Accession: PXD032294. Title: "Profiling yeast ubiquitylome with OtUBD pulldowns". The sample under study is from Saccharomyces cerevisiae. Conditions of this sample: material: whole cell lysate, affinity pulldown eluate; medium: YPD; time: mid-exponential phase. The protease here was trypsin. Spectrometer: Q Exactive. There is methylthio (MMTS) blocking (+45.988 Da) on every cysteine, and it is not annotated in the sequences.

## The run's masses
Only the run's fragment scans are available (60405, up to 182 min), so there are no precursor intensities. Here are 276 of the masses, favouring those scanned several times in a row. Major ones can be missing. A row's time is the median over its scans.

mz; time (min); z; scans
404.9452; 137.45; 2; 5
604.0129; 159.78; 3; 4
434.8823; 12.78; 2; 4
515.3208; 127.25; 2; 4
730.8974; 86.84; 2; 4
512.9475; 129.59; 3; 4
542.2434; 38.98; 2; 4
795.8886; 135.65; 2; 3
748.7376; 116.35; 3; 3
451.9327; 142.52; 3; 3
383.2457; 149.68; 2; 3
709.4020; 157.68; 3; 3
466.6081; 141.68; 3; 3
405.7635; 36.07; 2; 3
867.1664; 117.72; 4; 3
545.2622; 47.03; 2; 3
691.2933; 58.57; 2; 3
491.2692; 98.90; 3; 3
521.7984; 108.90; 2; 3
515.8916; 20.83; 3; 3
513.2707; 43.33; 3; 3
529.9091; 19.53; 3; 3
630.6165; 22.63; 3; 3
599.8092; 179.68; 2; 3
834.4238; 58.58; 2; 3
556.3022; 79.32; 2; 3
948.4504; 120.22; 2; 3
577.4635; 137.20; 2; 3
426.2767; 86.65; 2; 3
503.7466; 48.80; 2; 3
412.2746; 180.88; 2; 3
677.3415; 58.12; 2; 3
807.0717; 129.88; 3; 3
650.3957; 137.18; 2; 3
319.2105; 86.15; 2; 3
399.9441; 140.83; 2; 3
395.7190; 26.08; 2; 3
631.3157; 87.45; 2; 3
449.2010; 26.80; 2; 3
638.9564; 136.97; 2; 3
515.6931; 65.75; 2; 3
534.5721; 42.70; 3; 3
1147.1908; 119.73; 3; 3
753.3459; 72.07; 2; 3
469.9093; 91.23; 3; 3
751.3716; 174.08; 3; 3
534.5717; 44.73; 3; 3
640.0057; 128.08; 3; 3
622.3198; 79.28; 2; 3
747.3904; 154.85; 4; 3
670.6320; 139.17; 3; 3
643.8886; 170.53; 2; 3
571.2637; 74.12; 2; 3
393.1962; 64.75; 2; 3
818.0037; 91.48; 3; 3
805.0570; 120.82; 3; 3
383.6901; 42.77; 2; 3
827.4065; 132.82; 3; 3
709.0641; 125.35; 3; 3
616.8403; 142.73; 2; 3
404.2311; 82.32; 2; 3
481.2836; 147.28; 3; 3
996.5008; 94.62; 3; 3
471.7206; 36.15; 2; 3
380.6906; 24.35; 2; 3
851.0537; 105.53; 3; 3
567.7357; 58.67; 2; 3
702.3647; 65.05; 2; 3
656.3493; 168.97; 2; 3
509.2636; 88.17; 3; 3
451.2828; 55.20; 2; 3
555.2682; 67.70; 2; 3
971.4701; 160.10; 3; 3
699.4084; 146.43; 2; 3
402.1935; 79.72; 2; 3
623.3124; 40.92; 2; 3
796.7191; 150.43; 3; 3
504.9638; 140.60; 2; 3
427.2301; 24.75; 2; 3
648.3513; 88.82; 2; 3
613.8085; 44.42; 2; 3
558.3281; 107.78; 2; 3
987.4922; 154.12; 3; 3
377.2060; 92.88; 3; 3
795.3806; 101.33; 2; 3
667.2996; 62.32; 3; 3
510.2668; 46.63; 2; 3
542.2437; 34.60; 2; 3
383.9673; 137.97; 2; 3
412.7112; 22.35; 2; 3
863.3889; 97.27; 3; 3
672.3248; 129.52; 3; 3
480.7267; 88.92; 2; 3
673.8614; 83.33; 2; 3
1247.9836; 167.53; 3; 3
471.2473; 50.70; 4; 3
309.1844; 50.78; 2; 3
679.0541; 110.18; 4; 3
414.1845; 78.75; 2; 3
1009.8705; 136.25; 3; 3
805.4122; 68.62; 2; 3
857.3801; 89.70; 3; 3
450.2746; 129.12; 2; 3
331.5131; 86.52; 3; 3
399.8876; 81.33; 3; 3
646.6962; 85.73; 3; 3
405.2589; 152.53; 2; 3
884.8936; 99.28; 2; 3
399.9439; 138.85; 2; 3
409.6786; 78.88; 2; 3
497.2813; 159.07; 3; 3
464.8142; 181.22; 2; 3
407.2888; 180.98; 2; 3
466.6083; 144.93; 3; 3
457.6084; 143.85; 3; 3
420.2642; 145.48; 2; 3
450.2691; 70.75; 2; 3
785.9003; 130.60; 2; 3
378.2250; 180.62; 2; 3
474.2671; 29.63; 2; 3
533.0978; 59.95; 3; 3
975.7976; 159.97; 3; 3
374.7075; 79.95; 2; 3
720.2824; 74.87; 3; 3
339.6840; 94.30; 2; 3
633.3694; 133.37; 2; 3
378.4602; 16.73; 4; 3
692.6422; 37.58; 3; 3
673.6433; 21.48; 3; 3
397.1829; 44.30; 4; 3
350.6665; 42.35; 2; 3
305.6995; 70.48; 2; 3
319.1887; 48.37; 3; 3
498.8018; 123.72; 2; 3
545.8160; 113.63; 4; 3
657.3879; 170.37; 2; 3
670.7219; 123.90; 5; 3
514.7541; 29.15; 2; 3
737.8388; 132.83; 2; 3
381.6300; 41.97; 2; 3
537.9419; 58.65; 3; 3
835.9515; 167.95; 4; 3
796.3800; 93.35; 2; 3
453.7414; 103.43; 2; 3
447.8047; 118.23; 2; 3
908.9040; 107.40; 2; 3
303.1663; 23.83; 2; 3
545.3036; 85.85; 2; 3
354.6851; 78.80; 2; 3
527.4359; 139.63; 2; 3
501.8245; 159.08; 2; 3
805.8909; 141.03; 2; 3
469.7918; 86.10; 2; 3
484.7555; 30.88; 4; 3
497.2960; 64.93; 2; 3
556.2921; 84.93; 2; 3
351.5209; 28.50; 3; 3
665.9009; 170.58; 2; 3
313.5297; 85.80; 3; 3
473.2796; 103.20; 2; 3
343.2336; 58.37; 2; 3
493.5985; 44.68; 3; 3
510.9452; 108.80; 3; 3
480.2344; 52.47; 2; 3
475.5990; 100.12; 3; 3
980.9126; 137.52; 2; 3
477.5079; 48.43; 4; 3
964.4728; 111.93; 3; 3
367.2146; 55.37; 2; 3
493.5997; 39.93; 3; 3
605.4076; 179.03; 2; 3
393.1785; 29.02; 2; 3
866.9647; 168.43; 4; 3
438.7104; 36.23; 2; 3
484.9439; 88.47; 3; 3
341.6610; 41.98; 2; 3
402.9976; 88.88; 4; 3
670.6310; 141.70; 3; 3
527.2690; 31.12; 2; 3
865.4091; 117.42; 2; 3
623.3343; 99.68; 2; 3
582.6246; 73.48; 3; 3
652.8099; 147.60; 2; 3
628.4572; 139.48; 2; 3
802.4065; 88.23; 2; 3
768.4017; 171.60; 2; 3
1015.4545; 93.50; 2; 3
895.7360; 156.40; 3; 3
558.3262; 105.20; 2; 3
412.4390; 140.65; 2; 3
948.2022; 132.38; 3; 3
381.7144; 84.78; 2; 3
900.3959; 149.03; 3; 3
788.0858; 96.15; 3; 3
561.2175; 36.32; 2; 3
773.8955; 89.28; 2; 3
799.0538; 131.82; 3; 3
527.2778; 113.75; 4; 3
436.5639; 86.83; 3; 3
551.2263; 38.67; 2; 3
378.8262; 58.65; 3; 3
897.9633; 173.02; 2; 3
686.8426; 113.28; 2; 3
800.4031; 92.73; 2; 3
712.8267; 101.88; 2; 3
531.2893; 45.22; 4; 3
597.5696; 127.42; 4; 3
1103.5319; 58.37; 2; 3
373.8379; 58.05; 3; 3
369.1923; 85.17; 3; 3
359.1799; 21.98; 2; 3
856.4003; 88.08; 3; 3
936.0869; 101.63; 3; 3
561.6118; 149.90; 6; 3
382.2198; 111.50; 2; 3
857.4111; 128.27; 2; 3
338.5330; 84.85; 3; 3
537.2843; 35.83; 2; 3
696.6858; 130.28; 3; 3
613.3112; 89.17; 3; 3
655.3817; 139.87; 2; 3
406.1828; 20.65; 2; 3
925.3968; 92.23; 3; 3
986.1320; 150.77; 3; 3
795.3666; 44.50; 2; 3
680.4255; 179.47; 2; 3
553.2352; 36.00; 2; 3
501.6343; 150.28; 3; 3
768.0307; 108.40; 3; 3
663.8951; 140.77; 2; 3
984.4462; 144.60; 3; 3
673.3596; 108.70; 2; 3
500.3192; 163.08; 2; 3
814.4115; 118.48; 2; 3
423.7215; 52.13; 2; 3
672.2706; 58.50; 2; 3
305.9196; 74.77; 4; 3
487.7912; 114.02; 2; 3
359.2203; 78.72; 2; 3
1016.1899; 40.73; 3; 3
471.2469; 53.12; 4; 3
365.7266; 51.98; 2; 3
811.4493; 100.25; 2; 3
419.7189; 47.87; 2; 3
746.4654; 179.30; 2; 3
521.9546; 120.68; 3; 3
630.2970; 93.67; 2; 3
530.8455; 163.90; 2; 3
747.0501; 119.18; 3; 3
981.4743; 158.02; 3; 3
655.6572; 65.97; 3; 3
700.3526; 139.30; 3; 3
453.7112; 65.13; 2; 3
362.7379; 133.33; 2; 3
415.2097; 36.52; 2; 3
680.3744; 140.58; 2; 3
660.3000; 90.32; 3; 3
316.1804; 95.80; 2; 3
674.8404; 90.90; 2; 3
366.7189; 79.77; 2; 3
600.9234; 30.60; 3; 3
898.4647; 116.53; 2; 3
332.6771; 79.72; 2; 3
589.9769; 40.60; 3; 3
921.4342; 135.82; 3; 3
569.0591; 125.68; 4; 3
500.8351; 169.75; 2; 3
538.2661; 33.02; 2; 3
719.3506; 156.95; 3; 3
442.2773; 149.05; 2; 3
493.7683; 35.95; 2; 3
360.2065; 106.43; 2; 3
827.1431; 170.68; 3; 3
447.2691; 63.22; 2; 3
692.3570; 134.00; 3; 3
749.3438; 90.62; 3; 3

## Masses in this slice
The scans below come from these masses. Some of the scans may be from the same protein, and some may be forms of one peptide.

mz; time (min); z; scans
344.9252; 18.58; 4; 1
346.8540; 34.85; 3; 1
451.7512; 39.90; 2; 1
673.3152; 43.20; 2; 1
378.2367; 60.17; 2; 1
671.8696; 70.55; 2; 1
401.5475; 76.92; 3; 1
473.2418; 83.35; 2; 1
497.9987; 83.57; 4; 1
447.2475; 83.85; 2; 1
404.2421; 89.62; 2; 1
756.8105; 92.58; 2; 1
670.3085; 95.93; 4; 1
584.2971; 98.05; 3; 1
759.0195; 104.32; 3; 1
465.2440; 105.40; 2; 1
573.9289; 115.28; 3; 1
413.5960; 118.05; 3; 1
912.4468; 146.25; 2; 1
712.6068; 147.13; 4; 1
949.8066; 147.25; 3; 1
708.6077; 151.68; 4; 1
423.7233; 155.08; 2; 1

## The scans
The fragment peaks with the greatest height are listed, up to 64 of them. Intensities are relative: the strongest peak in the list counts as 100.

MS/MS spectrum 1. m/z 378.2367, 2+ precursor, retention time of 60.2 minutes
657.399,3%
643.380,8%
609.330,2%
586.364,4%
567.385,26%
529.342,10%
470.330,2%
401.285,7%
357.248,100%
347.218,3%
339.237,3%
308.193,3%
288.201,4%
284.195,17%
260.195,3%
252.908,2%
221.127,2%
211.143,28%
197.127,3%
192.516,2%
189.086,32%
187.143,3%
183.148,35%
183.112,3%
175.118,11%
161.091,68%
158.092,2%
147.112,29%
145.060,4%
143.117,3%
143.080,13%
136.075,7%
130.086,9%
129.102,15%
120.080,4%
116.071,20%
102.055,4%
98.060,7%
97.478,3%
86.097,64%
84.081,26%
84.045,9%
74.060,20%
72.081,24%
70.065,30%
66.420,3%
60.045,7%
Putative peptide: TSPIPIK
Conf.: confident
Ion assignments:
657.399,3% = ?
643.380,8% = ?
609.330,2% = ?
586.364,4% = ?
567.385,26% = y5
529.342,10% = ?
470.330,2% = y4
401.285,7% = ?
357.248,100% = y3
347.218,3% = ?
339.237,3% = y3-H2O
308.193,3% = PIP internal
288.201,4% = ?
284.195,17% = y5++
260.195,3% = y2
252.908,2% = ?
221.127,2% = ?
211.143,28% = PI internal
197.127,3% = ?
192.516,2% = ?
189.086,32% = b2
187.143,3% = ?
183.148,35% = PI-CO internal
183.112,3% = ?
175.118,11% = ?
161.091,68% = a2
158.092,2% = ?
147.112,29% = y1
145.060,4% = ?
143.117,3% = ?
143.080,13% = ?
136.075,7% = ?
130.086,9% = y1-NH3
129.102,15% = y1-H2O
120.080,4% = ?
116.071,20% = ?
102.055,4% = ?
98.060,7% = ?
97.478,3% = ?
86.097,64% = immonium L/I
84.081,26% = immonium K-NH3
84.045,9% = ?
74.060,20% = a1
72.081,24% = ?
70.065,30% = immonium P
66.420,3% = ?
60.045,7% = immonium S

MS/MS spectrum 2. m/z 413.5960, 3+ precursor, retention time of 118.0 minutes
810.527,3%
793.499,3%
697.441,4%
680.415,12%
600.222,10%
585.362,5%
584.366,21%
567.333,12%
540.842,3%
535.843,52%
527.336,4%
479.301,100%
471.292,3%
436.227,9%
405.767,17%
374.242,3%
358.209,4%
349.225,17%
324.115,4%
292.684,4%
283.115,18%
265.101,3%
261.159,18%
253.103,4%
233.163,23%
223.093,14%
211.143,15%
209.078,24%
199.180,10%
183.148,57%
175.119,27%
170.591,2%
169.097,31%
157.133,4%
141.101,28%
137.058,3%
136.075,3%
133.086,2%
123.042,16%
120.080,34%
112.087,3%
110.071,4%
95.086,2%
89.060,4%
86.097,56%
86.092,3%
Putative peptide: APIFLLGPVRR
Conf.: confident
Ion assignments:
810.527,3% = y7
793.499,3% = y7-NH3
697.441,4% = y6
680.415,12% = y6-NH3
600.222,10% = ?
585.362,5% = ?
584.366,21% = y5
567.333,12% = y5-NH3
540.842,3% = ?
535.843,52% = y9++
527.336,4% = y4
479.301,100% = y8++
471.292,3% = PIFL internal
436.227,9% = ?
405.767,17% = y7++
374.242,3% = IFL internal
358.209,4% = PIF internal
349.225,17% = y6++
324.115,4% = ?
292.684,4% = y5++
283.115,18% = ?
265.101,3% = ?
261.159,18% = IF internal
253.103,4% = ?
233.163,23% = IF-CO internal
223.093,14% = ?
211.143,15% = PI internal
209.078,24% = ?
199.180,10% = ?
183.148,57% = PI-CO internal
175.119,27% = y1
170.591,2% = ?
169.097,31% = b2
157.133,4% = ?
141.101,28% = a2
137.058,3% = ?
136.075,3% = ?
133.086,2% = ?
123.042,16% = ?
120.080,34% = immonium F
112.087,3% = immonium R-NH3
110.071,4% = ?
95.086,2% = ?
89.060,4% = ?
86.097,56% = immonium L/I
86.092,3% = ?

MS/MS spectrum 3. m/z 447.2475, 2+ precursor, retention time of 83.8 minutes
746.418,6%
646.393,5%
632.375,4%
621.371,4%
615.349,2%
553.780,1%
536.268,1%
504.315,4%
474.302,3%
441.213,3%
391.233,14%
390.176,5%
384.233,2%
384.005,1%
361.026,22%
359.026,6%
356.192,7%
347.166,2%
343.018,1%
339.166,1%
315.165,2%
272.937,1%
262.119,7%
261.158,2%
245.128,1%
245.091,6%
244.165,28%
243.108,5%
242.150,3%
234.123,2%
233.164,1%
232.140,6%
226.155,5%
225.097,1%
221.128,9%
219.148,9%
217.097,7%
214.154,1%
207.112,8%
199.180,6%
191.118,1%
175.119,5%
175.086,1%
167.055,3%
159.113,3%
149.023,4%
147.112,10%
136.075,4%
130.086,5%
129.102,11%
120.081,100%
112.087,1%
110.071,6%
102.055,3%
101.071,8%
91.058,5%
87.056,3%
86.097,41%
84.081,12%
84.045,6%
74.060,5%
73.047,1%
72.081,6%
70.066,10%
Putative peptide: FNQIFPK
Conf.: confident
Ion assignments:
746.418,6% = y6
646.393,5% = ?
632.375,4% = y5
621.371,4% = ?
615.349,2% = y5-NH3
553.780,1% = ?
536.268,1% = ?
504.315,4% = y4
474.302,3% = ?
441.213,3% = ?
391.233,14% = y3
390.176,5% = b3
384.233,2% = ?
384.005,1% = ?
361.026,22% = ?
359.026,6% = ?
356.192,7% = NQI internal
347.166,2% = ?
343.018,1% = ?
339.166,1% = ?
315.165,2% = ?
272.937,1% = ?
262.119,7% = b2
261.158,2% = IF internal
245.128,1% = FP internal
245.091,6% = b2-NH3
244.165,28% = y2
243.108,5% = NQ internal
242.150,3% = QI internal
234.123,2% = a2
233.164,1% = IF-CO internal
232.140,6% = ?
226.155,5% = y2-H2O
225.097,1% = ?
221.128,9% = ?
219.148,9% = ?
217.097,7% = ?
214.154,1% = QI-CO internal
207.112,8% = ?
199.180,6% = ?
191.118,1% = ?
175.119,5% = ?
175.086,1% = ?
167.055,3% = ?
159.113,3% = ?
149.023,4% = ?
147.112,10% = y1
136.075,4% = ?
130.086,5% = y1-NH3
129.102,11% = y1-H2O
120.081,100% = immonium F
112.087,1% = ?
110.071,6% = ?
102.055,3% = ?
101.071,8% = immonium Q
91.058,5% = ?
87.056,3% = immonium N
86.097,41% = immonium L/I
84.081,12% = immonium K-NH3
84.045,6% = immonium Q-NH3
74.060,5% = ?
73.047,1% = ?
72.081,6% = ?
70.066,10% = immonium P

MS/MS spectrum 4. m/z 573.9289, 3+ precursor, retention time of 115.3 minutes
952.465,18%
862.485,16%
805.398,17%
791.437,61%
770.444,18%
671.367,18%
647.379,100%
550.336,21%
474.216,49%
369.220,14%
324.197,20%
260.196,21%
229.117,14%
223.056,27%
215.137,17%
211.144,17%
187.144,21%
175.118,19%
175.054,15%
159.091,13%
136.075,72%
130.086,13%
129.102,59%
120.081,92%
Putative peptide: TCSYVEEAGSPLVYR
Conf.: probable
Ion assignments:
952.465,18% = ?
862.485,16% = y8
805.398,17% = ?
791.437,61% = y7
770.444,18% = ?
671.367,18% = ?
647.379,100% = y5
550.336,21% = y4
474.216,49% = ?
369.220,14% = ?
324.197,20% = y5++
260.196,21% = ?
229.117,14% = VE internal
223.056,27% = a2
215.137,17% = ?
211.144,17% = PL internal
187.144,21% = ?
175.118,19% = y1
175.054,15% = ?
159.091,13% = ?
136.075,72% = immonium Y
130.086,13% = ?
129.102,59% = ?
120.081,92% = ?

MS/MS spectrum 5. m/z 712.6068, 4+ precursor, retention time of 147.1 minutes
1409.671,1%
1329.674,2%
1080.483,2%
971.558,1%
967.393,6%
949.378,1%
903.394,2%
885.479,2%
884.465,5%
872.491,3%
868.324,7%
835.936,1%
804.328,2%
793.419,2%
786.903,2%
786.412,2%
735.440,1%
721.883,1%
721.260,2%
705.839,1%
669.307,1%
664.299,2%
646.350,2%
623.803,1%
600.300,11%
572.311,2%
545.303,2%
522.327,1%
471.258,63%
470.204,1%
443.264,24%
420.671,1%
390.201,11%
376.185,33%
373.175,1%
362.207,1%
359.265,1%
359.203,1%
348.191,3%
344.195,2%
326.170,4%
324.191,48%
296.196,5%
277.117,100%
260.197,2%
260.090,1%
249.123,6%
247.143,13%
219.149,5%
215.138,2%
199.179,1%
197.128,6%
Putative peptide: YM[Oxidation]HSADFVLPVEIDDQVHNVYVIK
Conf.: probable
Ion assignments:
1409.671,1% = ?
1329.674,2% = y11
1080.483,2% = b9
971.558,1% = y8
967.393,6% = b8
949.378,1% = b8-H2O
903.394,2% = b8-CH4SO
885.479,2% = ?
884.465,5% = y15++
872.491,3% = y7
868.324,7% = b7
835.936,1% = y14++
804.328,2% = b7-CH4SO
793.419,2% = ?
786.903,2% = ?
786.412,2% = y13++
735.440,1% = y6
721.883,1% = y12++
721.260,2% = b6
705.839,1% = ?
669.307,1% = ?
664.299,2% = ?
646.350,2% = ?
623.803,1% = ?
600.300,11% = ?
572.311,2% = ?
545.303,2% = ?
522.327,1% = y4
471.258,63% = ?
470.204,1% = ?
443.264,24% = ?
420.671,1% = ?
390.201,11% = ?
376.185,33% = ?
373.175,1% = ?
362.207,1% = ?
359.265,1% = y3
359.203,1% = ?
348.191,3% = ?
344.195,2% = ?
326.170,4% = ?
324.191,48% = ?
296.196,5% = ?
277.117,100% = ?
260.197,2% = y2
260.090,1% = ?
249.123,6% = ?
247.143,13% = ?
219.149,5% = ?
215.138,2% = ?
199.179,1% = ?
197.128,6% = ?

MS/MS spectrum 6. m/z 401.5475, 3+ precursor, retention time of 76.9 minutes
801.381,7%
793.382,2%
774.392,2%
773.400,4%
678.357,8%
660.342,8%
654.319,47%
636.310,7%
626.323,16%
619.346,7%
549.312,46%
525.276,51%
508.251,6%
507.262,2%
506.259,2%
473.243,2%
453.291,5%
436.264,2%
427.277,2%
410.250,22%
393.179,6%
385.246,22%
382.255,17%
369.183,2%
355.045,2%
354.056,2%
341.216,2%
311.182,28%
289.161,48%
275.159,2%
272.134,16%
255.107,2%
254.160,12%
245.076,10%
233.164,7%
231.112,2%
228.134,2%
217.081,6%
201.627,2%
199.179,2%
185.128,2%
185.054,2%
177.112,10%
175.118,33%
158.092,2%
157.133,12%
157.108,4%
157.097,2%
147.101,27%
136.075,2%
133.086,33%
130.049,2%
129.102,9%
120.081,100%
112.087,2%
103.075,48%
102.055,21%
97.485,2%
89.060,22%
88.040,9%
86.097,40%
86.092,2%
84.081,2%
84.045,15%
Putative peptide: RPGVDEFLNR
Conf.: confident
Ion assignments:
801.381,7% = b7
793.382,2% = y6
774.392,2% = ?
773.400,4% = ?
678.357,8% = y5
660.342,8% = y5-H2O
654.319,47% = b6
636.310,7% = b6-H2O
626.323,16% = a6
619.346,7% = ?
549.312,46% = y4
525.276,51% = b5
508.251,6% = b5-NH3
507.262,2% = b5-H2O
506.259,2% = ?
473.243,2% = ?
453.291,5% = ?
436.264,2% = ?
427.277,2% = ?
410.250,22% = b4
393.179,6% = ?
385.246,22% = ?
382.255,17% = a4
369.183,2% = ?
355.045,2% = ?
354.056,2% = ?
341.216,2% = ?
311.182,28% = b3
289.161,48% = y2
275.159,2% = y4++
272.134,16% = y2-NH3
255.107,2% = ?
254.160,12% = b2
245.076,10% = DE internal
233.164,7% = ?
231.112,2% = ?
228.134,2% = LN internal
217.081,6% = DE-CO internal
201.627,2% = y3++
199.179,2% = ?
185.128,2% = ?
185.054,2% = ?
177.112,10% = ?
175.118,33% = y1
158.092,2% = y1-NH3
157.133,12% = ?
157.108,4% = y1-H2O
157.097,2% = GV internal
147.101,27% = ?
136.075,2% = ?
133.086,33% = ?
130.049,2% = ?
129.102,9% = GV-CO internal
120.081,100% = immonium F
112.087,2% = immonium R-NH3
103.075,48% = ?
102.055,21% = immonium E
97.485,2% = ?
89.060,22% = ?
88.040,9% = immonium D
86.097,40% = immonium L/I
86.092,2% = ?
84.081,2% = ?
84.045,15% = immonium E-H2O

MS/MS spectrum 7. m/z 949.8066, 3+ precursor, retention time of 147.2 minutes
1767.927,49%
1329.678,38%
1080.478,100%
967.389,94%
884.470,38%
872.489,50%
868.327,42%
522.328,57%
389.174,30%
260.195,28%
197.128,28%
Same neutral mass as scan 5, in a different charge state and at about the same time. Shared peaks include scan 5's b7, b8, b9, y2, y4, y7, y11 and y15++.
Putative peptide: YM[Oxidation]HSADFVLPVEIDDQVHNVYVIK
Conf.: probable
Ion assignments:
1767.927,49% = y15
1329.678,38% = y11
1080.478,100% = b9
967.389,94% = b8
884.470,38% = y15++
872.489,50% = y7
868.327,42% = b7
522.328,57% = y4
389.174,30% = ?
260.195,28% = y2
197.128,28% = PV internal

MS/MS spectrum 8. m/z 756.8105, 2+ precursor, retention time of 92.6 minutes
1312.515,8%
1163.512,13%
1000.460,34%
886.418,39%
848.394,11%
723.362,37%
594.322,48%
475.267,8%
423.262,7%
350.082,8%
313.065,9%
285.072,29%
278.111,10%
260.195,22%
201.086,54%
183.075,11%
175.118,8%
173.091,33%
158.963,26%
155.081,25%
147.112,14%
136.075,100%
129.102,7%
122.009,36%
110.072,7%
Putative peptide: EACYNYEGNYIK
Conf.: confident
Ion assignments:
1312.515,8% = y10
1163.512,13% = ?
1000.460,34% = y8
886.418,39% = y7
848.394,11% = ?
723.362,37% = y6
594.322,48% = y5
475.267,8% = ?
423.262,7% = y3
350.082,8% = b3
313.065,9% = CY internal
285.072,29% = CY-CO internal
278.111,10% = YN internal
260.195,22% = y2
201.086,54% = b2
183.075,11% = b2-H2O
175.118,8% = ?
173.091,33% = a2
158.963,26% = ?
155.081,25% = ?
147.112,14% = y1
136.075,100% = immonium Y
129.102,7% = y1-H2O
122.009,36% = ?
110.072,7% = ?

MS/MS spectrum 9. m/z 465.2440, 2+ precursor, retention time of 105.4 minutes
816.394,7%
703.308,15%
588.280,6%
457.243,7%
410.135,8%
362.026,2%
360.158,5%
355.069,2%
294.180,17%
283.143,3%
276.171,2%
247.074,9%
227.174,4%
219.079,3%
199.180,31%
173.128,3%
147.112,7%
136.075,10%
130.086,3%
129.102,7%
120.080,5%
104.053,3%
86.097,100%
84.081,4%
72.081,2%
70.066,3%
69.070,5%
Putative peptide: IIDMYFK
Conf.: confident
Ion assignments:
816.394,7% = y6
703.308,15% = y5
588.280,6% = y4
457.243,7% = y3
410.135,8% = DMY internal
362.026,2% = ?
360.158,5% = IDM internal
355.069,2% = ?
294.180,17% = y2
283.143,3% = ?
276.171,2% = y2-H2O
247.074,9% = DM internal
227.174,4% = b2
219.079,3% = DM-CO internal
199.180,31% = a2
173.128,3% = ?
147.112,7% = y1
136.075,10% = immonium Y
130.086,3% = y1-NH3
129.102,7% = y1-H2O
120.080,5% = immonium F
104.053,3% = immonium M
86.097,100% = immonium L/I
84.081,4% = immonium K-NH3
72.081,2% = ?
70.066,3% = ?
69.070,5% = ?

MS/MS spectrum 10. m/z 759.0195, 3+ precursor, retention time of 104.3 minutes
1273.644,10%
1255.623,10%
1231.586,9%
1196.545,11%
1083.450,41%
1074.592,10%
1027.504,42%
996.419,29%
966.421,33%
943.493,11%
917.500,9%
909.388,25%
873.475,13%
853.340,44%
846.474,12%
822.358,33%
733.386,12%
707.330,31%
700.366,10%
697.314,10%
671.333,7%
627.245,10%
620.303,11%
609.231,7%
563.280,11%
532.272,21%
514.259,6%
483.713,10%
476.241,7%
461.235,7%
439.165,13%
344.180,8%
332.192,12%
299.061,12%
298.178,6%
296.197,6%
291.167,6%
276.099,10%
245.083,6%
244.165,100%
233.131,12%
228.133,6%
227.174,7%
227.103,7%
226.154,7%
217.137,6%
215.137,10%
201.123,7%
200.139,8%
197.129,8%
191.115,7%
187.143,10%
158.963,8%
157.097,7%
Putative peptide: M[Oxidation]QYSTPEILLSSSDSGSNAGSK
Conf.: confident
Ion assignments:
1273.644,10% = ?
1255.623,10% = ?
1231.586,9% = ?
1196.545,11% = y13
1083.450,41% = y12
1074.592,10% = ?
1027.504,42% = ?
996.419,29% = y11
966.421,33% = b8
943.493,11% = ?
917.500,9% = ?
909.388,25% = y10
873.475,13% = ?
853.340,44% = b7
846.474,12% = ?
822.358,33% = y9
733.386,12% = ?
707.330,31% = y8
700.366,10% = ?
697.314,10% = ?
671.333,7% = ?
627.245,10% = b5
620.303,11% = y7
609.231,7% = b5-H2O
563.280,11% = y6
532.272,21% = ?
514.259,6% = ?
483.713,10% = ?
476.241,7% = y5
461.235,7% = ?
439.165,13% = b3
344.180,8% = ?
332.192,12% = ?
299.061,12% = ?
298.178,6% = ?
296.197,6% = ?
291.167,6% = y3
276.099,10% = b2
245.083,6% = ?
244.165,100% = ?
233.131,12% = ?
228.133,6% = ?
227.174,7% = IL internal
227.103,7% = PE internal
226.154,7% = ?
217.137,6% = ?
215.137,10% = ?
201.123,7% = LS internal
200.139,8% = ?
197.129,8% = ?
191.115,7% = ?
187.143,10% = ?
158.963,8% = ?
157.097,7% = ?

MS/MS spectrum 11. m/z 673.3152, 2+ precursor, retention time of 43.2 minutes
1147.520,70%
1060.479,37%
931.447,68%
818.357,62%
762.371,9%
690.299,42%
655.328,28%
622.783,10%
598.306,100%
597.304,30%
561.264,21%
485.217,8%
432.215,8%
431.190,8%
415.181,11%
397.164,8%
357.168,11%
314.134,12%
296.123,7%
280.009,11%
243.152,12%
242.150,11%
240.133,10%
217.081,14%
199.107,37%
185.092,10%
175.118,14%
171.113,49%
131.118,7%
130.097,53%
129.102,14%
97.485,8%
Putative peptide: TPSELQEEQER
Conf.: confident
Ion assignments:
1147.520,70% = y9
1060.479,37% = y8
931.447,68% = y7
818.357,62% = y6
762.371,9% = ?
690.299,42% = y5
655.328,28% = ?
622.783,10% = y10++
598.306,100% = ?
597.304,30% = ?
561.264,21% = y4
485.217,8% = ?
432.215,8% = y3
431.190,8% = ?
415.181,11% = b4
397.164,8% = b4-H2O
357.168,11% = ?
314.134,12% = PSE internal
296.123,7% = PSE-H2O internal
280.009,11% = ?
243.152,12% = ?
242.150,11% = LQ internal
240.133,10% = ?
217.081,14% = SE internal
199.107,37% = b2
185.092,10% = PS internal
175.118,14% = y1
171.113,49% = a2
131.118,7% = ?
130.097,53% = ?
129.102,14% = ?
97.485,8% = ?

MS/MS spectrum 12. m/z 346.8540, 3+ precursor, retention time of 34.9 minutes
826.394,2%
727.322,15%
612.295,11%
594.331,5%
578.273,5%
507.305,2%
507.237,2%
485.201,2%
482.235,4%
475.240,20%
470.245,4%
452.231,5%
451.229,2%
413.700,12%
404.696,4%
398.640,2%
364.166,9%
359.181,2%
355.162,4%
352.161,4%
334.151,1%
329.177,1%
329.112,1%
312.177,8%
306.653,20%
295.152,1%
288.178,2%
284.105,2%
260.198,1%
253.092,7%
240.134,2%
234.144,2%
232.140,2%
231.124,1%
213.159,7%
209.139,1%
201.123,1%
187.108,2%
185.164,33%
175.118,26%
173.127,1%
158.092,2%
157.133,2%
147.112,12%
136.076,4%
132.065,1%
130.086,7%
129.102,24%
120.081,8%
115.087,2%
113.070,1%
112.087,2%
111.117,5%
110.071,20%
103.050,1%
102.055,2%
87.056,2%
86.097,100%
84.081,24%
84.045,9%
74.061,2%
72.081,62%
Putative peptide: VIVDHYHR
Conf.: confident
Ion assignments:
826.394,2% = y6
727.322,15% = y5
612.295,11% = y4
594.331,5% = ?
578.273,5% = ?
507.305,2% = ?
507.237,2% = ?
485.201,2% = ?
482.235,4% = ?
475.240,20% = y3
470.245,4% = y7++
452.231,5% = ?
451.229,2% = ?
413.700,12% = y6++
404.696,4% = y6-H2O++
398.640,2% = ?
364.166,9% = y5++
359.181,2% = ?
355.162,4% = y5-H2O++
352.161,4% = VDH internal
334.151,1% = ?
329.177,1% = ?
329.112,1% = ?
312.177,8% = y2
306.653,20% = y4++
295.152,1% = y2-NH3
288.178,2% = ?
284.105,2% = ?
260.198,1% = ?
253.092,7% = DH internal
240.134,2% = ?
234.144,2% = ?
232.140,2% = ?
231.124,1% = ?
213.159,7% = b2
209.139,1% = ?
201.123,1% = ?
187.108,2% = ?
185.164,33% = a2
175.118,26% = y1
173.127,1% = ?
158.092,2% = y1-NH3
157.133,2% = ?
147.112,12% = ?
136.076,4% = immonium Y
132.065,1% = ?
130.086,7% = ?
129.102,24% = ?
120.081,8% = ?
115.087,2% = ?
113.070,1% = ?
112.087,2% = immonium R-NH3
111.117,5% = ?
110.071,20% = immonium H
103.050,1% = ?
102.055,2% = ?
87.056,2% = ?
86.097,100% = immonium L/I
84.081,24% = ?
84.045,9% = ?
74.061,2% = ?
72.081,62% = immonium V

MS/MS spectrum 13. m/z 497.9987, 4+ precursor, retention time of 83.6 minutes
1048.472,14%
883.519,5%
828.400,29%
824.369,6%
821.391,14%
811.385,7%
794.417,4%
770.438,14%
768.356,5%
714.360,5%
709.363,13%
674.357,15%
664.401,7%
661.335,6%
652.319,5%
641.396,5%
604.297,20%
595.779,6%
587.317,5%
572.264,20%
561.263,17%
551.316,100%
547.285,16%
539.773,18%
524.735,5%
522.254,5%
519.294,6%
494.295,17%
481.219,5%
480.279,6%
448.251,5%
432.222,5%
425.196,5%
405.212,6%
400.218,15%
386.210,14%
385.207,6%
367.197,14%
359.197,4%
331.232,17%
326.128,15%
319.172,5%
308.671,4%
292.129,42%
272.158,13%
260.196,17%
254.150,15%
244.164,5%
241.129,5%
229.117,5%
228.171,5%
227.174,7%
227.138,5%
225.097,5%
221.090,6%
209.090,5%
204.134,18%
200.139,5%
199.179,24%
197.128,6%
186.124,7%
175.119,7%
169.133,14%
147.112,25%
Putative peptide: MGHVFPLETRPYNQGSR
Conf.: confident
Ion assignments:
1048.472,14% = ?
883.519,5% = ?
828.400,29% = ?
824.369,6% = ?
821.391,14% = y7
811.385,7% = ?
794.417,4% = ?
770.438,14% = ?
768.356,5% = ?
714.360,5% = ?
709.363,13% = y12++
674.357,15% = ?
664.401,7% = ?
661.335,6% = ?
652.319,5% = y11-NH3++
641.396,5% = ?
604.297,20% = y10++
595.779,6% = y10-NH3++
587.317,5% = ?
572.264,20% = b5
561.263,17% = ?
551.316,100% = ?
547.285,16% = ?
539.773,18% = y9++
524.735,5% = ?
522.254,5% = ?
519.294,6% = ?
494.295,17% = ?
481.219,5% = ?
480.279,6% = ?
448.251,5% = ?
432.222,5% = ?
425.196,5% = b4
405.212,6% = ?
400.218,15% = ?
386.210,14% = ?
385.207,6% = ?
367.197,14% = ?
359.197,4% = ?
331.232,17% = ?
326.128,15% = b3
319.172,5% = y3
308.671,4% = ?
292.129,42% = ?
272.158,13% = ?
260.196,17% = ?
254.150,15% = ?
244.164,5% = ?
241.129,5% = ?
229.117,5% = ?
228.171,5% = ?
227.174,7% = ?
227.138,5% = ?
225.097,5% = ?
221.090,6% = ?
209.090,5% = ?
204.134,18% = ?
200.139,5% = ?
199.179,24% = ?
197.128,6% = ?
186.124,7% = ?
175.119,7% = y1
169.133,14% = ?
147.112,25% = ?
Probable co-eluting peptide: VKVEEENIGYALK/3 at m/z 497.94, with y1 147.112, b2 228.171, y2 260.196, y3 331.232, y4 494.295, y5 551.316, y6 664.401

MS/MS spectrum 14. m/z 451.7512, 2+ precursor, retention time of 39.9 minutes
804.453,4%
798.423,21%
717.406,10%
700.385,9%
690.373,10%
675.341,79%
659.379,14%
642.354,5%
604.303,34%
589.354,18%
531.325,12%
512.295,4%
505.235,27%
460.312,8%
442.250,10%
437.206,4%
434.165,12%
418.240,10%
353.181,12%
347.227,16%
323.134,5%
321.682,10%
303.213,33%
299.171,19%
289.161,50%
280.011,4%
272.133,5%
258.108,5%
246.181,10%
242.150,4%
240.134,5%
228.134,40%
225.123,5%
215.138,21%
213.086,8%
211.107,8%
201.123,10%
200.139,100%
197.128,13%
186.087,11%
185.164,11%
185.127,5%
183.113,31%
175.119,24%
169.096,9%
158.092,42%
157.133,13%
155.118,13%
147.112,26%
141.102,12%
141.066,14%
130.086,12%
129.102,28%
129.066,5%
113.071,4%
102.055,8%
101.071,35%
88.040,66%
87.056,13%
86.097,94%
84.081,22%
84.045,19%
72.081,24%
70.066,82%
Putative peptide: NAQEITVK
Conf.: confident
Ion assignments:
804.453,4% = ?
798.423,21% = ?
717.406,10% = y6
700.385,9% = y6-NH3
690.373,10% = ?
675.341,79% = ?
659.379,14% = ?
642.354,5% = ?
604.303,34% = ?
589.354,18% = y5
531.325,12% = ?
512.295,4% = ?
505.235,27% = ?
460.312,8% = y4
442.250,10% = ?
437.206,4% = ?
434.165,12% = ?
418.240,10% = ?
353.181,12% = ?
347.227,16% = y3
323.134,5% = ?
321.682,10% = ?
303.213,33% = ?
299.171,19% = ?
289.161,50% = ?
280.011,4% = ?
272.133,5% = ?
258.108,5% = ?
246.181,10% = y2
242.150,4% = ?
240.134,5% = ?
228.134,40% = ?
225.123,5% = ?
215.138,21% = ?
213.086,8% = ?
211.107,8% = ?
201.123,10% = ?
200.139,100% = ?
197.128,13% = ?
186.087,11% = b2
185.164,11% = ?
185.127,5% = ?
183.113,31% = ?
175.119,24% = ?
169.096,9% = ?
158.092,42% = a2
157.133,13% = ?
155.118,13% = ?
147.112,26% = y1
141.102,12% = ?
141.066,14% = ?
130.086,12% = y1-NH3
129.102,28% = y1-H2O
129.066,5% = ?
113.071,4% = ?
102.055,8% = immonium E
101.071,35% = immonium Q
88.040,66% = ?
87.056,13% = a1
86.097,94% = immonium L/I
84.081,22% = immonium K-NH3
84.045,19% = immonium E-H2O
72.081,24% = immonium V
70.066,82% = ?
Probable co-eluting peptide: NLAVTDNR/2 at m/z 451.74, with y1 175.119, b2 228.134, y2 289.161, b3 299.171, y4 505.235, y5 604.303, y6 675.341

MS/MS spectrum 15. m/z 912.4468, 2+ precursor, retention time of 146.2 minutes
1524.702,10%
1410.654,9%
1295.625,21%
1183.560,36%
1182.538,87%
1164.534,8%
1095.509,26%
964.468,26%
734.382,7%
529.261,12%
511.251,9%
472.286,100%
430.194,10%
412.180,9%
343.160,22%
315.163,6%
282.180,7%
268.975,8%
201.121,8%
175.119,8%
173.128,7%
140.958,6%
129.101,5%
Putative peptide: VSINDISMTEFDPISR
Conf.: confident
Ion assignments:
1524.702,10% = y13
1410.654,9% = y12
1295.625,21% = y11
1183.560,36% = ?
1182.538,87% = y10
1164.534,8% = y10-H2O
1095.509,26% = y9
964.468,26% = y8
734.382,7% = y6
529.261,12% = b5
511.251,9% = b5-H2O
472.286,100% = y4
430.194,10% = SIND internal
412.180,9% = ?
343.160,22% = IND internal
315.163,6% = SIN internal
282.180,7% = b3-H2O
268.975,8% = ?
201.121,8% = SI internal
175.119,8% = y1
173.128,7% = SI-CO internal
140.958,6% = ?
129.101,5% = ?

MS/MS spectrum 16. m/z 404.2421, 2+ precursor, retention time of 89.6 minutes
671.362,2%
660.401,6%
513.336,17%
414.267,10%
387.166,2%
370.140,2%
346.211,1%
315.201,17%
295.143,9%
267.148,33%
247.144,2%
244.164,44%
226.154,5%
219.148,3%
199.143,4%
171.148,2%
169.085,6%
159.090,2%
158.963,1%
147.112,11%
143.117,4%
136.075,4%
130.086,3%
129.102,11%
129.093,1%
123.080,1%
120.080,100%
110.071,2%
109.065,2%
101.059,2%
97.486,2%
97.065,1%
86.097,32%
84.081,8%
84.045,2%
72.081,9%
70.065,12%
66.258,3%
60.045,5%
Putative peptide: FFVVAPK
Conf.: confident
Ion assignments:
671.362,2% = ?
660.401,6% = y6
513.336,17% = y5
414.267,10% = y4
387.166,2% = ?
370.140,2% = ?
346.211,1% = FVV internal
315.201,17% = y3
295.143,9% = b2
267.148,33% = a2
247.144,2% = FV internal
244.164,44% = y2
226.154,5% = y2-H2O
219.148,3% = FV-CO internal
199.143,4% = VV internal
171.148,2% = VV-CO internal
169.085,6% = ?
159.090,2% = ?
158.963,1% = ?
147.112,11% = y1
143.117,4% = ?
136.075,4% = ?
130.086,3% = y1-NH3
129.102,11% = y1-H2O
129.093,1% = ?
123.080,1% = ?
120.080,100% = immonium F
110.071,2% = ?
109.065,2% = ?
101.059,2% = ?
97.486,2% = ?
97.065,1% = ?
86.097,32% = ?
84.081,8% = immonium K-NH3
84.045,2% = ?
72.081,9% = immonium V
70.065,12% = immonium P
66.258,3% = ?
60.045,5% = ?

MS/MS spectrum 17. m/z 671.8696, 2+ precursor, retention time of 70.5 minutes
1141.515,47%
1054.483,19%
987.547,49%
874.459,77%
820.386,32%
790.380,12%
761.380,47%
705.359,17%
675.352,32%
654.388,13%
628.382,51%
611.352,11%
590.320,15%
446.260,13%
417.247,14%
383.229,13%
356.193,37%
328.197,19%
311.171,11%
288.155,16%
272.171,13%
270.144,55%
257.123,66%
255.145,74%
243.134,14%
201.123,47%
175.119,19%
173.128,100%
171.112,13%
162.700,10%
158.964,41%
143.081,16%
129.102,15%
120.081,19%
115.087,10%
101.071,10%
Putative peptide: AANVLITNEGNVK
Conf.: confident
Ion assignments:
1141.515,47% = ?
1054.483,19% = ?
987.547,49% = y9
874.459,77% = y8
820.386,32% = ?
790.380,12% = ?
761.380,47% = y7
705.359,17% = ?
675.352,32% = ?
654.388,13% = ?
628.382,51% = ?
611.352,11% = ?
590.320,15% = ?
446.260,13% = ?
417.247,14% = y4
383.229,13% = ?
356.193,37% = b4
328.197,19% = a4
311.171,11% = ?
288.155,16% = ?
272.171,13% = ?
270.144,55% = ?
257.123,66% = b3
255.145,74% = ?
243.134,14% = ?
201.123,47% = ?
175.119,19% = ?
173.128,100% = ?
171.112,13% = ?
162.700,10% = ?
158.964,41% = ?
143.081,16% = b2
129.102,15% = y1-H2O
120.081,19% = ?
115.087,10% = a2
101.071,10% = ?

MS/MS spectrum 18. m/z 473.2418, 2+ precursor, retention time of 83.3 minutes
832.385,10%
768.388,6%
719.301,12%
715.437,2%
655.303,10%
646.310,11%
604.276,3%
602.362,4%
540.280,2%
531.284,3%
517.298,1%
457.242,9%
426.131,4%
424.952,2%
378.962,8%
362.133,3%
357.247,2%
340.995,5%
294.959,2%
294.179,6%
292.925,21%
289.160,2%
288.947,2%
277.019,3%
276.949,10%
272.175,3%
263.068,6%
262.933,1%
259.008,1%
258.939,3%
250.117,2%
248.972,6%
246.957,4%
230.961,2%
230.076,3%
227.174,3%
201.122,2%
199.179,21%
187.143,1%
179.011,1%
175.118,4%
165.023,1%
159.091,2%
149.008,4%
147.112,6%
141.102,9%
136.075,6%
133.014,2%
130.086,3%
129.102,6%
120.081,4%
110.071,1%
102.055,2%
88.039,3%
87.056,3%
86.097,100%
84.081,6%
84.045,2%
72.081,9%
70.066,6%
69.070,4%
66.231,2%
Compared with scan 9, this peptide measures about 16.00 Da heavier. Recurring here: that scan's b2, y1, y2 and y3. Moved by the same mass: scan 9's y4 to 604.276, y5 to 719.301, y6 to 832.385.
Putative peptide: IIDM[Oxidation]YFK
Conf.: confident
Ion assignments:
832.385,10% = y6
768.388,6% = y6-CH4SO
719.301,12% = y5
715.437,2% = ?
655.303,10% = y5-CH4SO
646.310,11% = ?
604.276,3% = y4
602.362,4% = ?
540.280,2% = y4-CH4SO
531.284,3% = ?
517.298,1% = ?
457.242,9% = y3
426.131,4% = DM[Oxidation]Y internal
424.952,2% = ?
378.962,8% = ?
362.133,3% = ?
357.247,2% = ?
340.995,5% = ?
294.959,2% = ?
294.179,6% = y2
292.925,21% = ?
289.160,2% = ?
288.947,2% = ?
277.019,3% = ?
276.949,10% = ?
272.175,3% = ?
263.068,6% = DM[Oxidation] internal
262.933,1% = ?
259.008,1% = ?
258.939,3% = ?
250.117,2% = ?
248.972,6% = ?
246.957,4% = ?
230.961,2% = ?
230.076,3% = ?
227.174,3% = b2
201.122,2% = ?
199.179,21% = a2
187.143,1% = ?
179.011,1% = ?
175.118,4% = ?
165.023,1% = ?
159.091,2% = ?
149.008,4% = ?
147.112,6% = y1
141.102,9% = ?
136.075,6% = immonium Y
133.014,2% = ?
130.086,3% = y1-NH3
129.102,6% = y1-H2O
120.081,4% = immonium F
110.071,1% = ?
102.055,2% = ?
88.039,3% = immonium D
87.056,3% = ?
86.097,100% = immonium L/I
84.081,6% = immonium K-NH3
84.045,2% = ?
72.081,9% = ?
70.066,6% = ?
69.070,4% = ?
66.231,2% = ?

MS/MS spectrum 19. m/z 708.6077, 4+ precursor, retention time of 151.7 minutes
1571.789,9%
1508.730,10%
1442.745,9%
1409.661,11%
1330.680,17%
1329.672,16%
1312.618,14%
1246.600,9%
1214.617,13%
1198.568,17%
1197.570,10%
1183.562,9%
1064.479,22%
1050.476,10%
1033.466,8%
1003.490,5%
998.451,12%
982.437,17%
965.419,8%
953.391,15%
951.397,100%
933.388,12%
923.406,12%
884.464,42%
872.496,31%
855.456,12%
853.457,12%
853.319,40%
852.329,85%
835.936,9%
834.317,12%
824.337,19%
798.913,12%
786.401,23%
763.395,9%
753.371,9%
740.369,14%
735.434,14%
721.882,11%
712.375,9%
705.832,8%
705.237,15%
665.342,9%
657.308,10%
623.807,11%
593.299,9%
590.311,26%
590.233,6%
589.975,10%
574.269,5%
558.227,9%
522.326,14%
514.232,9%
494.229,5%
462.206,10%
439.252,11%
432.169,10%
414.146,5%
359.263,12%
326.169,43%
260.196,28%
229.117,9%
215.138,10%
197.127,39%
Against scan 7, the neutral mass is about 16.00 Da lighter. The peaks in common include that scan's y2, y4, y7, y11 and y15++. Moved by the same mass: scan 7's b7 to 852.329, b8 to 951.397, b9 to 1064.479.
Putative peptide: YMHSADFVLPVEIDDQVHNVYVIK
Conf.: confident
Ion assignments:
1571.789,9% = y13
1508.730,10% = ?
1442.745,9% = y12
1409.661,11% = ?
1330.680,17% = y11 iso1
1329.672,16% = y11
1312.618,14% = ?
1246.600,9% = ?
1214.617,13% = ?
1198.568,17% = ?
1197.570,10% = ?
1183.562,9% = ?
1064.479,22% = b9
1050.476,10% = ?
1033.466,8% = ?
1003.490,5% = ?
998.451,12% = ?
982.437,17% = ?
965.419,8% = ?
953.391,15% = ?
951.397,100% = b8
933.388,12% = b8-H2O
923.406,12% = a8
884.464,42% = y15++
872.496,31% = y7
855.456,12% = ?
853.457,12% = ?
853.319,40% = ?
852.329,85% = b7
835.936,9% = y14++
834.317,12% = b7-H2O
824.337,19% = a7
798.913,12% = ?
786.401,23% = y13++
763.395,9% = ?
753.371,9% = ?
740.369,14% = ?
735.434,14% = y6
721.882,11% = y12++
712.375,9% = ?
705.832,8% = ?
705.237,15% = ?
665.342,9% = y11++
657.308,10% = ?
623.807,11% = ?
593.299,9% = ?
590.311,26% = ?
590.233,6% = b5
589.975,10% = y15+++
574.269,5% = ?
558.227,9% = ?
522.326,14% = y4
514.232,9% = ?
494.229,5% = ?
462.206,10% = ?
439.252,11% = LPVE internal
432.169,10% = b3
414.146,5% = ?
359.263,12% = y3
326.169,43% = PVE internal
260.196,28% = y2
229.117,9% = VE internal
215.138,10% = ?
197.127,39% = PV internal

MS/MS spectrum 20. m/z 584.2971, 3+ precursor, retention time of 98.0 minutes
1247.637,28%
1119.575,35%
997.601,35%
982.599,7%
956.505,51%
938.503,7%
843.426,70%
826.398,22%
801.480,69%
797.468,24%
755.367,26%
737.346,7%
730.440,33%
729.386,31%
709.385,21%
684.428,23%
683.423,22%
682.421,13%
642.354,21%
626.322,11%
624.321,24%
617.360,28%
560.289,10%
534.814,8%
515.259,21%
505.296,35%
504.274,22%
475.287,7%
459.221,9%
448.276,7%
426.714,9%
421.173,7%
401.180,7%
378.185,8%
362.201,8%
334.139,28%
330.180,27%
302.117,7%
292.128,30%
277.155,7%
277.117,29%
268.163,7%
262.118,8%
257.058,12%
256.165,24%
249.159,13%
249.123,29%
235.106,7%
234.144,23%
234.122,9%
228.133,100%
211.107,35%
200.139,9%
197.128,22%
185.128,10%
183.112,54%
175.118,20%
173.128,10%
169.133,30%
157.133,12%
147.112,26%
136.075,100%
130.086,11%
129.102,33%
Putative peptide: LNFEGAYINSHGTLSK
Conf.: confident
Ion assignments:
1247.637,28% = y12
1119.575,35% = y10
997.601,35% = ?
982.599,7% = ?
956.505,51% = y9
938.503,7% = y9-H2O
843.426,70% = y8
826.398,22% = y8-NH3
801.480,69% = ?
797.468,24% = ?
755.367,26% = ?
737.346,7% = ?
730.440,33% = ?
729.386,31% = y7
709.385,21% = ?
684.428,23% = ?
683.423,22% = ?
682.421,13% = ?
642.354,21% = y6
626.322,11% = ?
624.321,24% = y12++
617.360,28% = ?
560.289,10% = y10++
534.814,8% = ?
515.259,21% = ?
505.296,35% = y5
504.274,22% = ?
475.287,7% = ?
459.221,9% = ?
448.276,7% = y4
426.714,9% = ?
421.173,7% = EGAY internal
401.180,7% = ?
378.185,8% = ?
362.201,8% = ?
334.139,28% = FEG internal
330.180,27% = ?
302.117,7% = ?
292.128,30% = GAY internal
277.155,7% = YI internal
277.117,29% = FE internal
268.163,7% = ?
262.118,8% = NF internal
257.058,12% = ?
256.165,24% = ?
249.159,13% = YI-CO internal
249.123,29% = FE-CO internal
235.106,7% = AY internal
234.144,23% = y2
234.122,9% = NF-CO internal
228.133,100% = b2
211.107,35% = b2-NH3
200.139,9% = a2
197.128,22% = ?
185.128,10% = ?
183.112,54% = ?
175.118,20% = ?
173.128,10% = ?
169.133,30% = ?
157.133,12% = ?
147.112,26% = y1
136.075,100% = immonium Y
130.086,11% = y1-NH3
129.102,33% = y1-H2O
Probable co-eluting peptide: DREPKEPVALIETVR/3 at m/z 584.66, with y1 175.118, y4 504.274, y5 617.360, b5 626.322, y6 730.440, b6 755.367, y7 801.480, y9 997.601

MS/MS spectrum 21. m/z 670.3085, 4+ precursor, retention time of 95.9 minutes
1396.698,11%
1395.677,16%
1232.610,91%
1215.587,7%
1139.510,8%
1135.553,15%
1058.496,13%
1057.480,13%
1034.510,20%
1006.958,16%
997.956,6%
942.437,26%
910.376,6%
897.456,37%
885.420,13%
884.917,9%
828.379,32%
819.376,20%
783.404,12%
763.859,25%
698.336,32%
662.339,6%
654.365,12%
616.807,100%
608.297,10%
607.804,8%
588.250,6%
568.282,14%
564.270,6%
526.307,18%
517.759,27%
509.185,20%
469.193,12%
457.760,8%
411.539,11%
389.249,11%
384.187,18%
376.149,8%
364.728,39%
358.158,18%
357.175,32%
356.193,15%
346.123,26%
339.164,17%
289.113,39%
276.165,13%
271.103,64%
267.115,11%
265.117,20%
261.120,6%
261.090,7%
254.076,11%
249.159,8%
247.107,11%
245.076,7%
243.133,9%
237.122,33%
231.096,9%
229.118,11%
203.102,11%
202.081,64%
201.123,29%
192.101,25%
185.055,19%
Putative peptide: SNSIYTEDIEMYPTHNEQHLTR
Conf.: confident
Ion assignments:
1396.698,11% = ?
1395.677,16% = y11
1232.610,91% = y10
1215.587,7% = y10-NH3
1139.510,8% = ?
1135.553,15% = y9
1058.496,13% = ?
1057.480,13% = y17++
1034.510,20% = y8
1006.958,16% = y16++
997.956,6% = y16-H2O++
942.437,26% = y15++
910.376,6% = b8
897.456,37% = y7
885.420,13% = y14++ iso1
884.917,9% = y14++
828.379,32% = y13++
819.376,20% = y13-H2O++
783.404,12% = y6
763.859,25% = y12++
698.336,32% = y11++
662.339,6% = ?
654.365,12% = y5
616.807,100% = y10++
608.297,10% = y10-NH3++
607.804,8% = y10-H2O++
588.250,6% = ?
568.282,14% = y9++
564.270,6% = ?
526.307,18% = y4
517.759,27% = y8++
509.185,20% = YTED internal
469.193,12% = ?
457.760,8% = ?
411.539,11% = y10+++
389.249,11% = y3
384.187,18% = b4-H2O
376.149,8% = ?
364.728,39% = ?
358.158,18% = EDI internal
357.175,32% = ?
356.193,15% = ?
346.123,26% = TED internal
339.164,17% = ?
289.113,39% = b3
276.165,13% = y2
271.103,64% = b3-H2O
267.115,11% = ?
265.117,20% = YT internal
261.120,6% = a3
261.090,7% = EM internal
254.076,11% = ?
249.159,8% = ?
247.107,11% = YT-H2O internal
245.076,7% = ED internal
243.133,9% = IE internal
237.122,33% = YT-CO internal
231.096,9% = TE internal
229.118,11% = DI internal
203.102,11% = TE-CO internal
202.081,64% = b2
201.123,29% = SI internal
192.101,25% = ?
185.055,19% = b2-NH3

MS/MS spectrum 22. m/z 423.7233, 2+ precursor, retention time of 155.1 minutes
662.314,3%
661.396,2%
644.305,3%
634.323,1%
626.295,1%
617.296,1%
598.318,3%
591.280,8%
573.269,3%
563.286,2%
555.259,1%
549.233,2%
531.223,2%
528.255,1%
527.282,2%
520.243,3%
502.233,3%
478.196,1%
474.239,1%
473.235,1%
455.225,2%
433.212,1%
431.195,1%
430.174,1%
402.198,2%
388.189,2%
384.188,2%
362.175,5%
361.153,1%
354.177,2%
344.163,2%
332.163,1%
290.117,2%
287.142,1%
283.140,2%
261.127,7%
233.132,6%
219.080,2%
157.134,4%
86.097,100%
Putative peptide: M[Oxidation]ALPPSSK
Conf.: likely
Ion assignments:
662.314,3% = ?
661.396,2% = ?
644.305,3% = ?
634.323,1% = ?
626.295,1% = ?
617.296,1% = ?
598.318,3% = ?
591.280,8% = ?
573.269,3% = ?
563.286,2% = ?
555.259,1% = ?
549.233,2% = ?
531.223,2% = ?
528.255,1% = ?
527.282,2% = ?
520.243,3% = ?
502.233,3% = ?
478.196,1% = ?
474.239,1% = ?
473.235,1% = ?
455.225,2% = ?
433.212,1% = ?
431.195,1% = ?
430.174,1% = ?
402.198,2% = ?
388.189,2% = ?
384.188,2% = ?
362.175,5% = ?
361.153,1% = ?
354.177,2% = ?
344.163,2% = ?
332.163,1% = b3
290.117,2% = ?
287.142,1% = ?
283.140,2% = ?
261.127,7% = ?
233.132,6% = ?
219.080,2% = b2
157.134,4% = ?
86.097,100% = immonium L/I

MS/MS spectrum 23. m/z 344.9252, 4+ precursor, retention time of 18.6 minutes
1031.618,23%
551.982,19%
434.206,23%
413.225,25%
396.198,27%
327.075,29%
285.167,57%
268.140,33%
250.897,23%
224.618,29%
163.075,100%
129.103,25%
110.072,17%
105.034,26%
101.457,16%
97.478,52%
Putative peptide: QRQPPETNHNR
Conf.: probable
Ion assignments:
1031.618,23% = ?
551.982,19% = ?
434.206,23% = y7++
413.225,25% = b3
396.198,27% = b3-NH3
327.075,29% = ?
285.167,57% = b2
268.140,33% = b2-NH3
250.897,23% = ?
224.618,29% = ?
163.075,100% = ?
129.103,25% = ?
110.072,17% = immonium H
105.034,26% = ?
101.457,16% = ?
97.478,52% = ?

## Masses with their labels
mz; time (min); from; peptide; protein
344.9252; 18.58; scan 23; QRQPPETNHNR; PSR2
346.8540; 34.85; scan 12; VIVDHYHR; CDC1
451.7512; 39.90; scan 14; NAQEITVK; CDC1
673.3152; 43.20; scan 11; TPSELQEEQER; GGA1
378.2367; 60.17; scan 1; TSPIPIK; MRI1
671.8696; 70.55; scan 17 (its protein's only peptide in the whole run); AANVLITNEGNVK; KIC1 (rests on one peptide)
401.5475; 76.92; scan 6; RPGVDEFLNR; PSR2
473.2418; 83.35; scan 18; IIDM[Oxidation]YFK; AQR1
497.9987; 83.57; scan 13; MGHVFPLETRPYNQGSR; MRI1
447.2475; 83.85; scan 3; FNQIFPK; CDC1
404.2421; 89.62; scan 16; FFVVAPK; MRI1
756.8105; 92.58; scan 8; EACYNYEGNYIK; PSR2 (or a close relative)
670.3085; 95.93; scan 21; SNSIYTEDIEMYPTHNEQHLTR; AQR1
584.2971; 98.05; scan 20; LNFEGAYINSHGTLSK; AQR1
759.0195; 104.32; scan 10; M[Oxidation]QYSTPEILLSSSDSGSNAGSK; PSR2
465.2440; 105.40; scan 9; IIDMYFK; AQR1
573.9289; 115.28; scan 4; TCSYVEEAGSPLVYR; RPB9
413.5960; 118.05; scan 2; APIFLLGPVRR; AQR1
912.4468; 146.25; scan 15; VSINDISMTEFDPISR; TCD1
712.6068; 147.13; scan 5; YM[Oxidation]HSADFVLPVEIDDQVHNVYVIK; PSR2
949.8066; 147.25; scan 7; YM[Oxidation]HSADFVLPVEIDDQVHNVYVIK; PSR2
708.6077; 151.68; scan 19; YMHSADFVLPVEIDDQVHNVYVIK; PSR2
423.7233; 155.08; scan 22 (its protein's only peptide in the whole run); M[Oxidation]ALPPSSK (uncertain); PEX29, if the peptide is right (rests on one peptide)

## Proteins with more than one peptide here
- Scans 1, 13 and 16: 3 peptides of Methylthioribose-1-phosphate isomerase (MRI1, Q06489). These scans cover residues 224-240, 267-273 and 308-314 of its 411 residues.
- Scans 2, 9, 18, 20 and 21: 4 peptides of Probable transporter AQR1 (AQR1, P53943). These scans cover residues 4-25, 39-54, 298-308 and 399-405 of its 586 residues.
- Scans 3, 12 and 14: 3 peptides of Cell division control protein 1 (CDC1, P40986). These scans cover residues 117-124, 164-170 and 333-340 of its 491 residues.
- Scans 5, 6, 7, 8, 10, 19 and 23: 5 peptides of Probable phosphatase PSR2 (PSR2, Q07949). These scans cover residues 20-30, 57-78, 245-278 and 316-327 of its 397 residues. 1 of the peptides could also come from a close relative.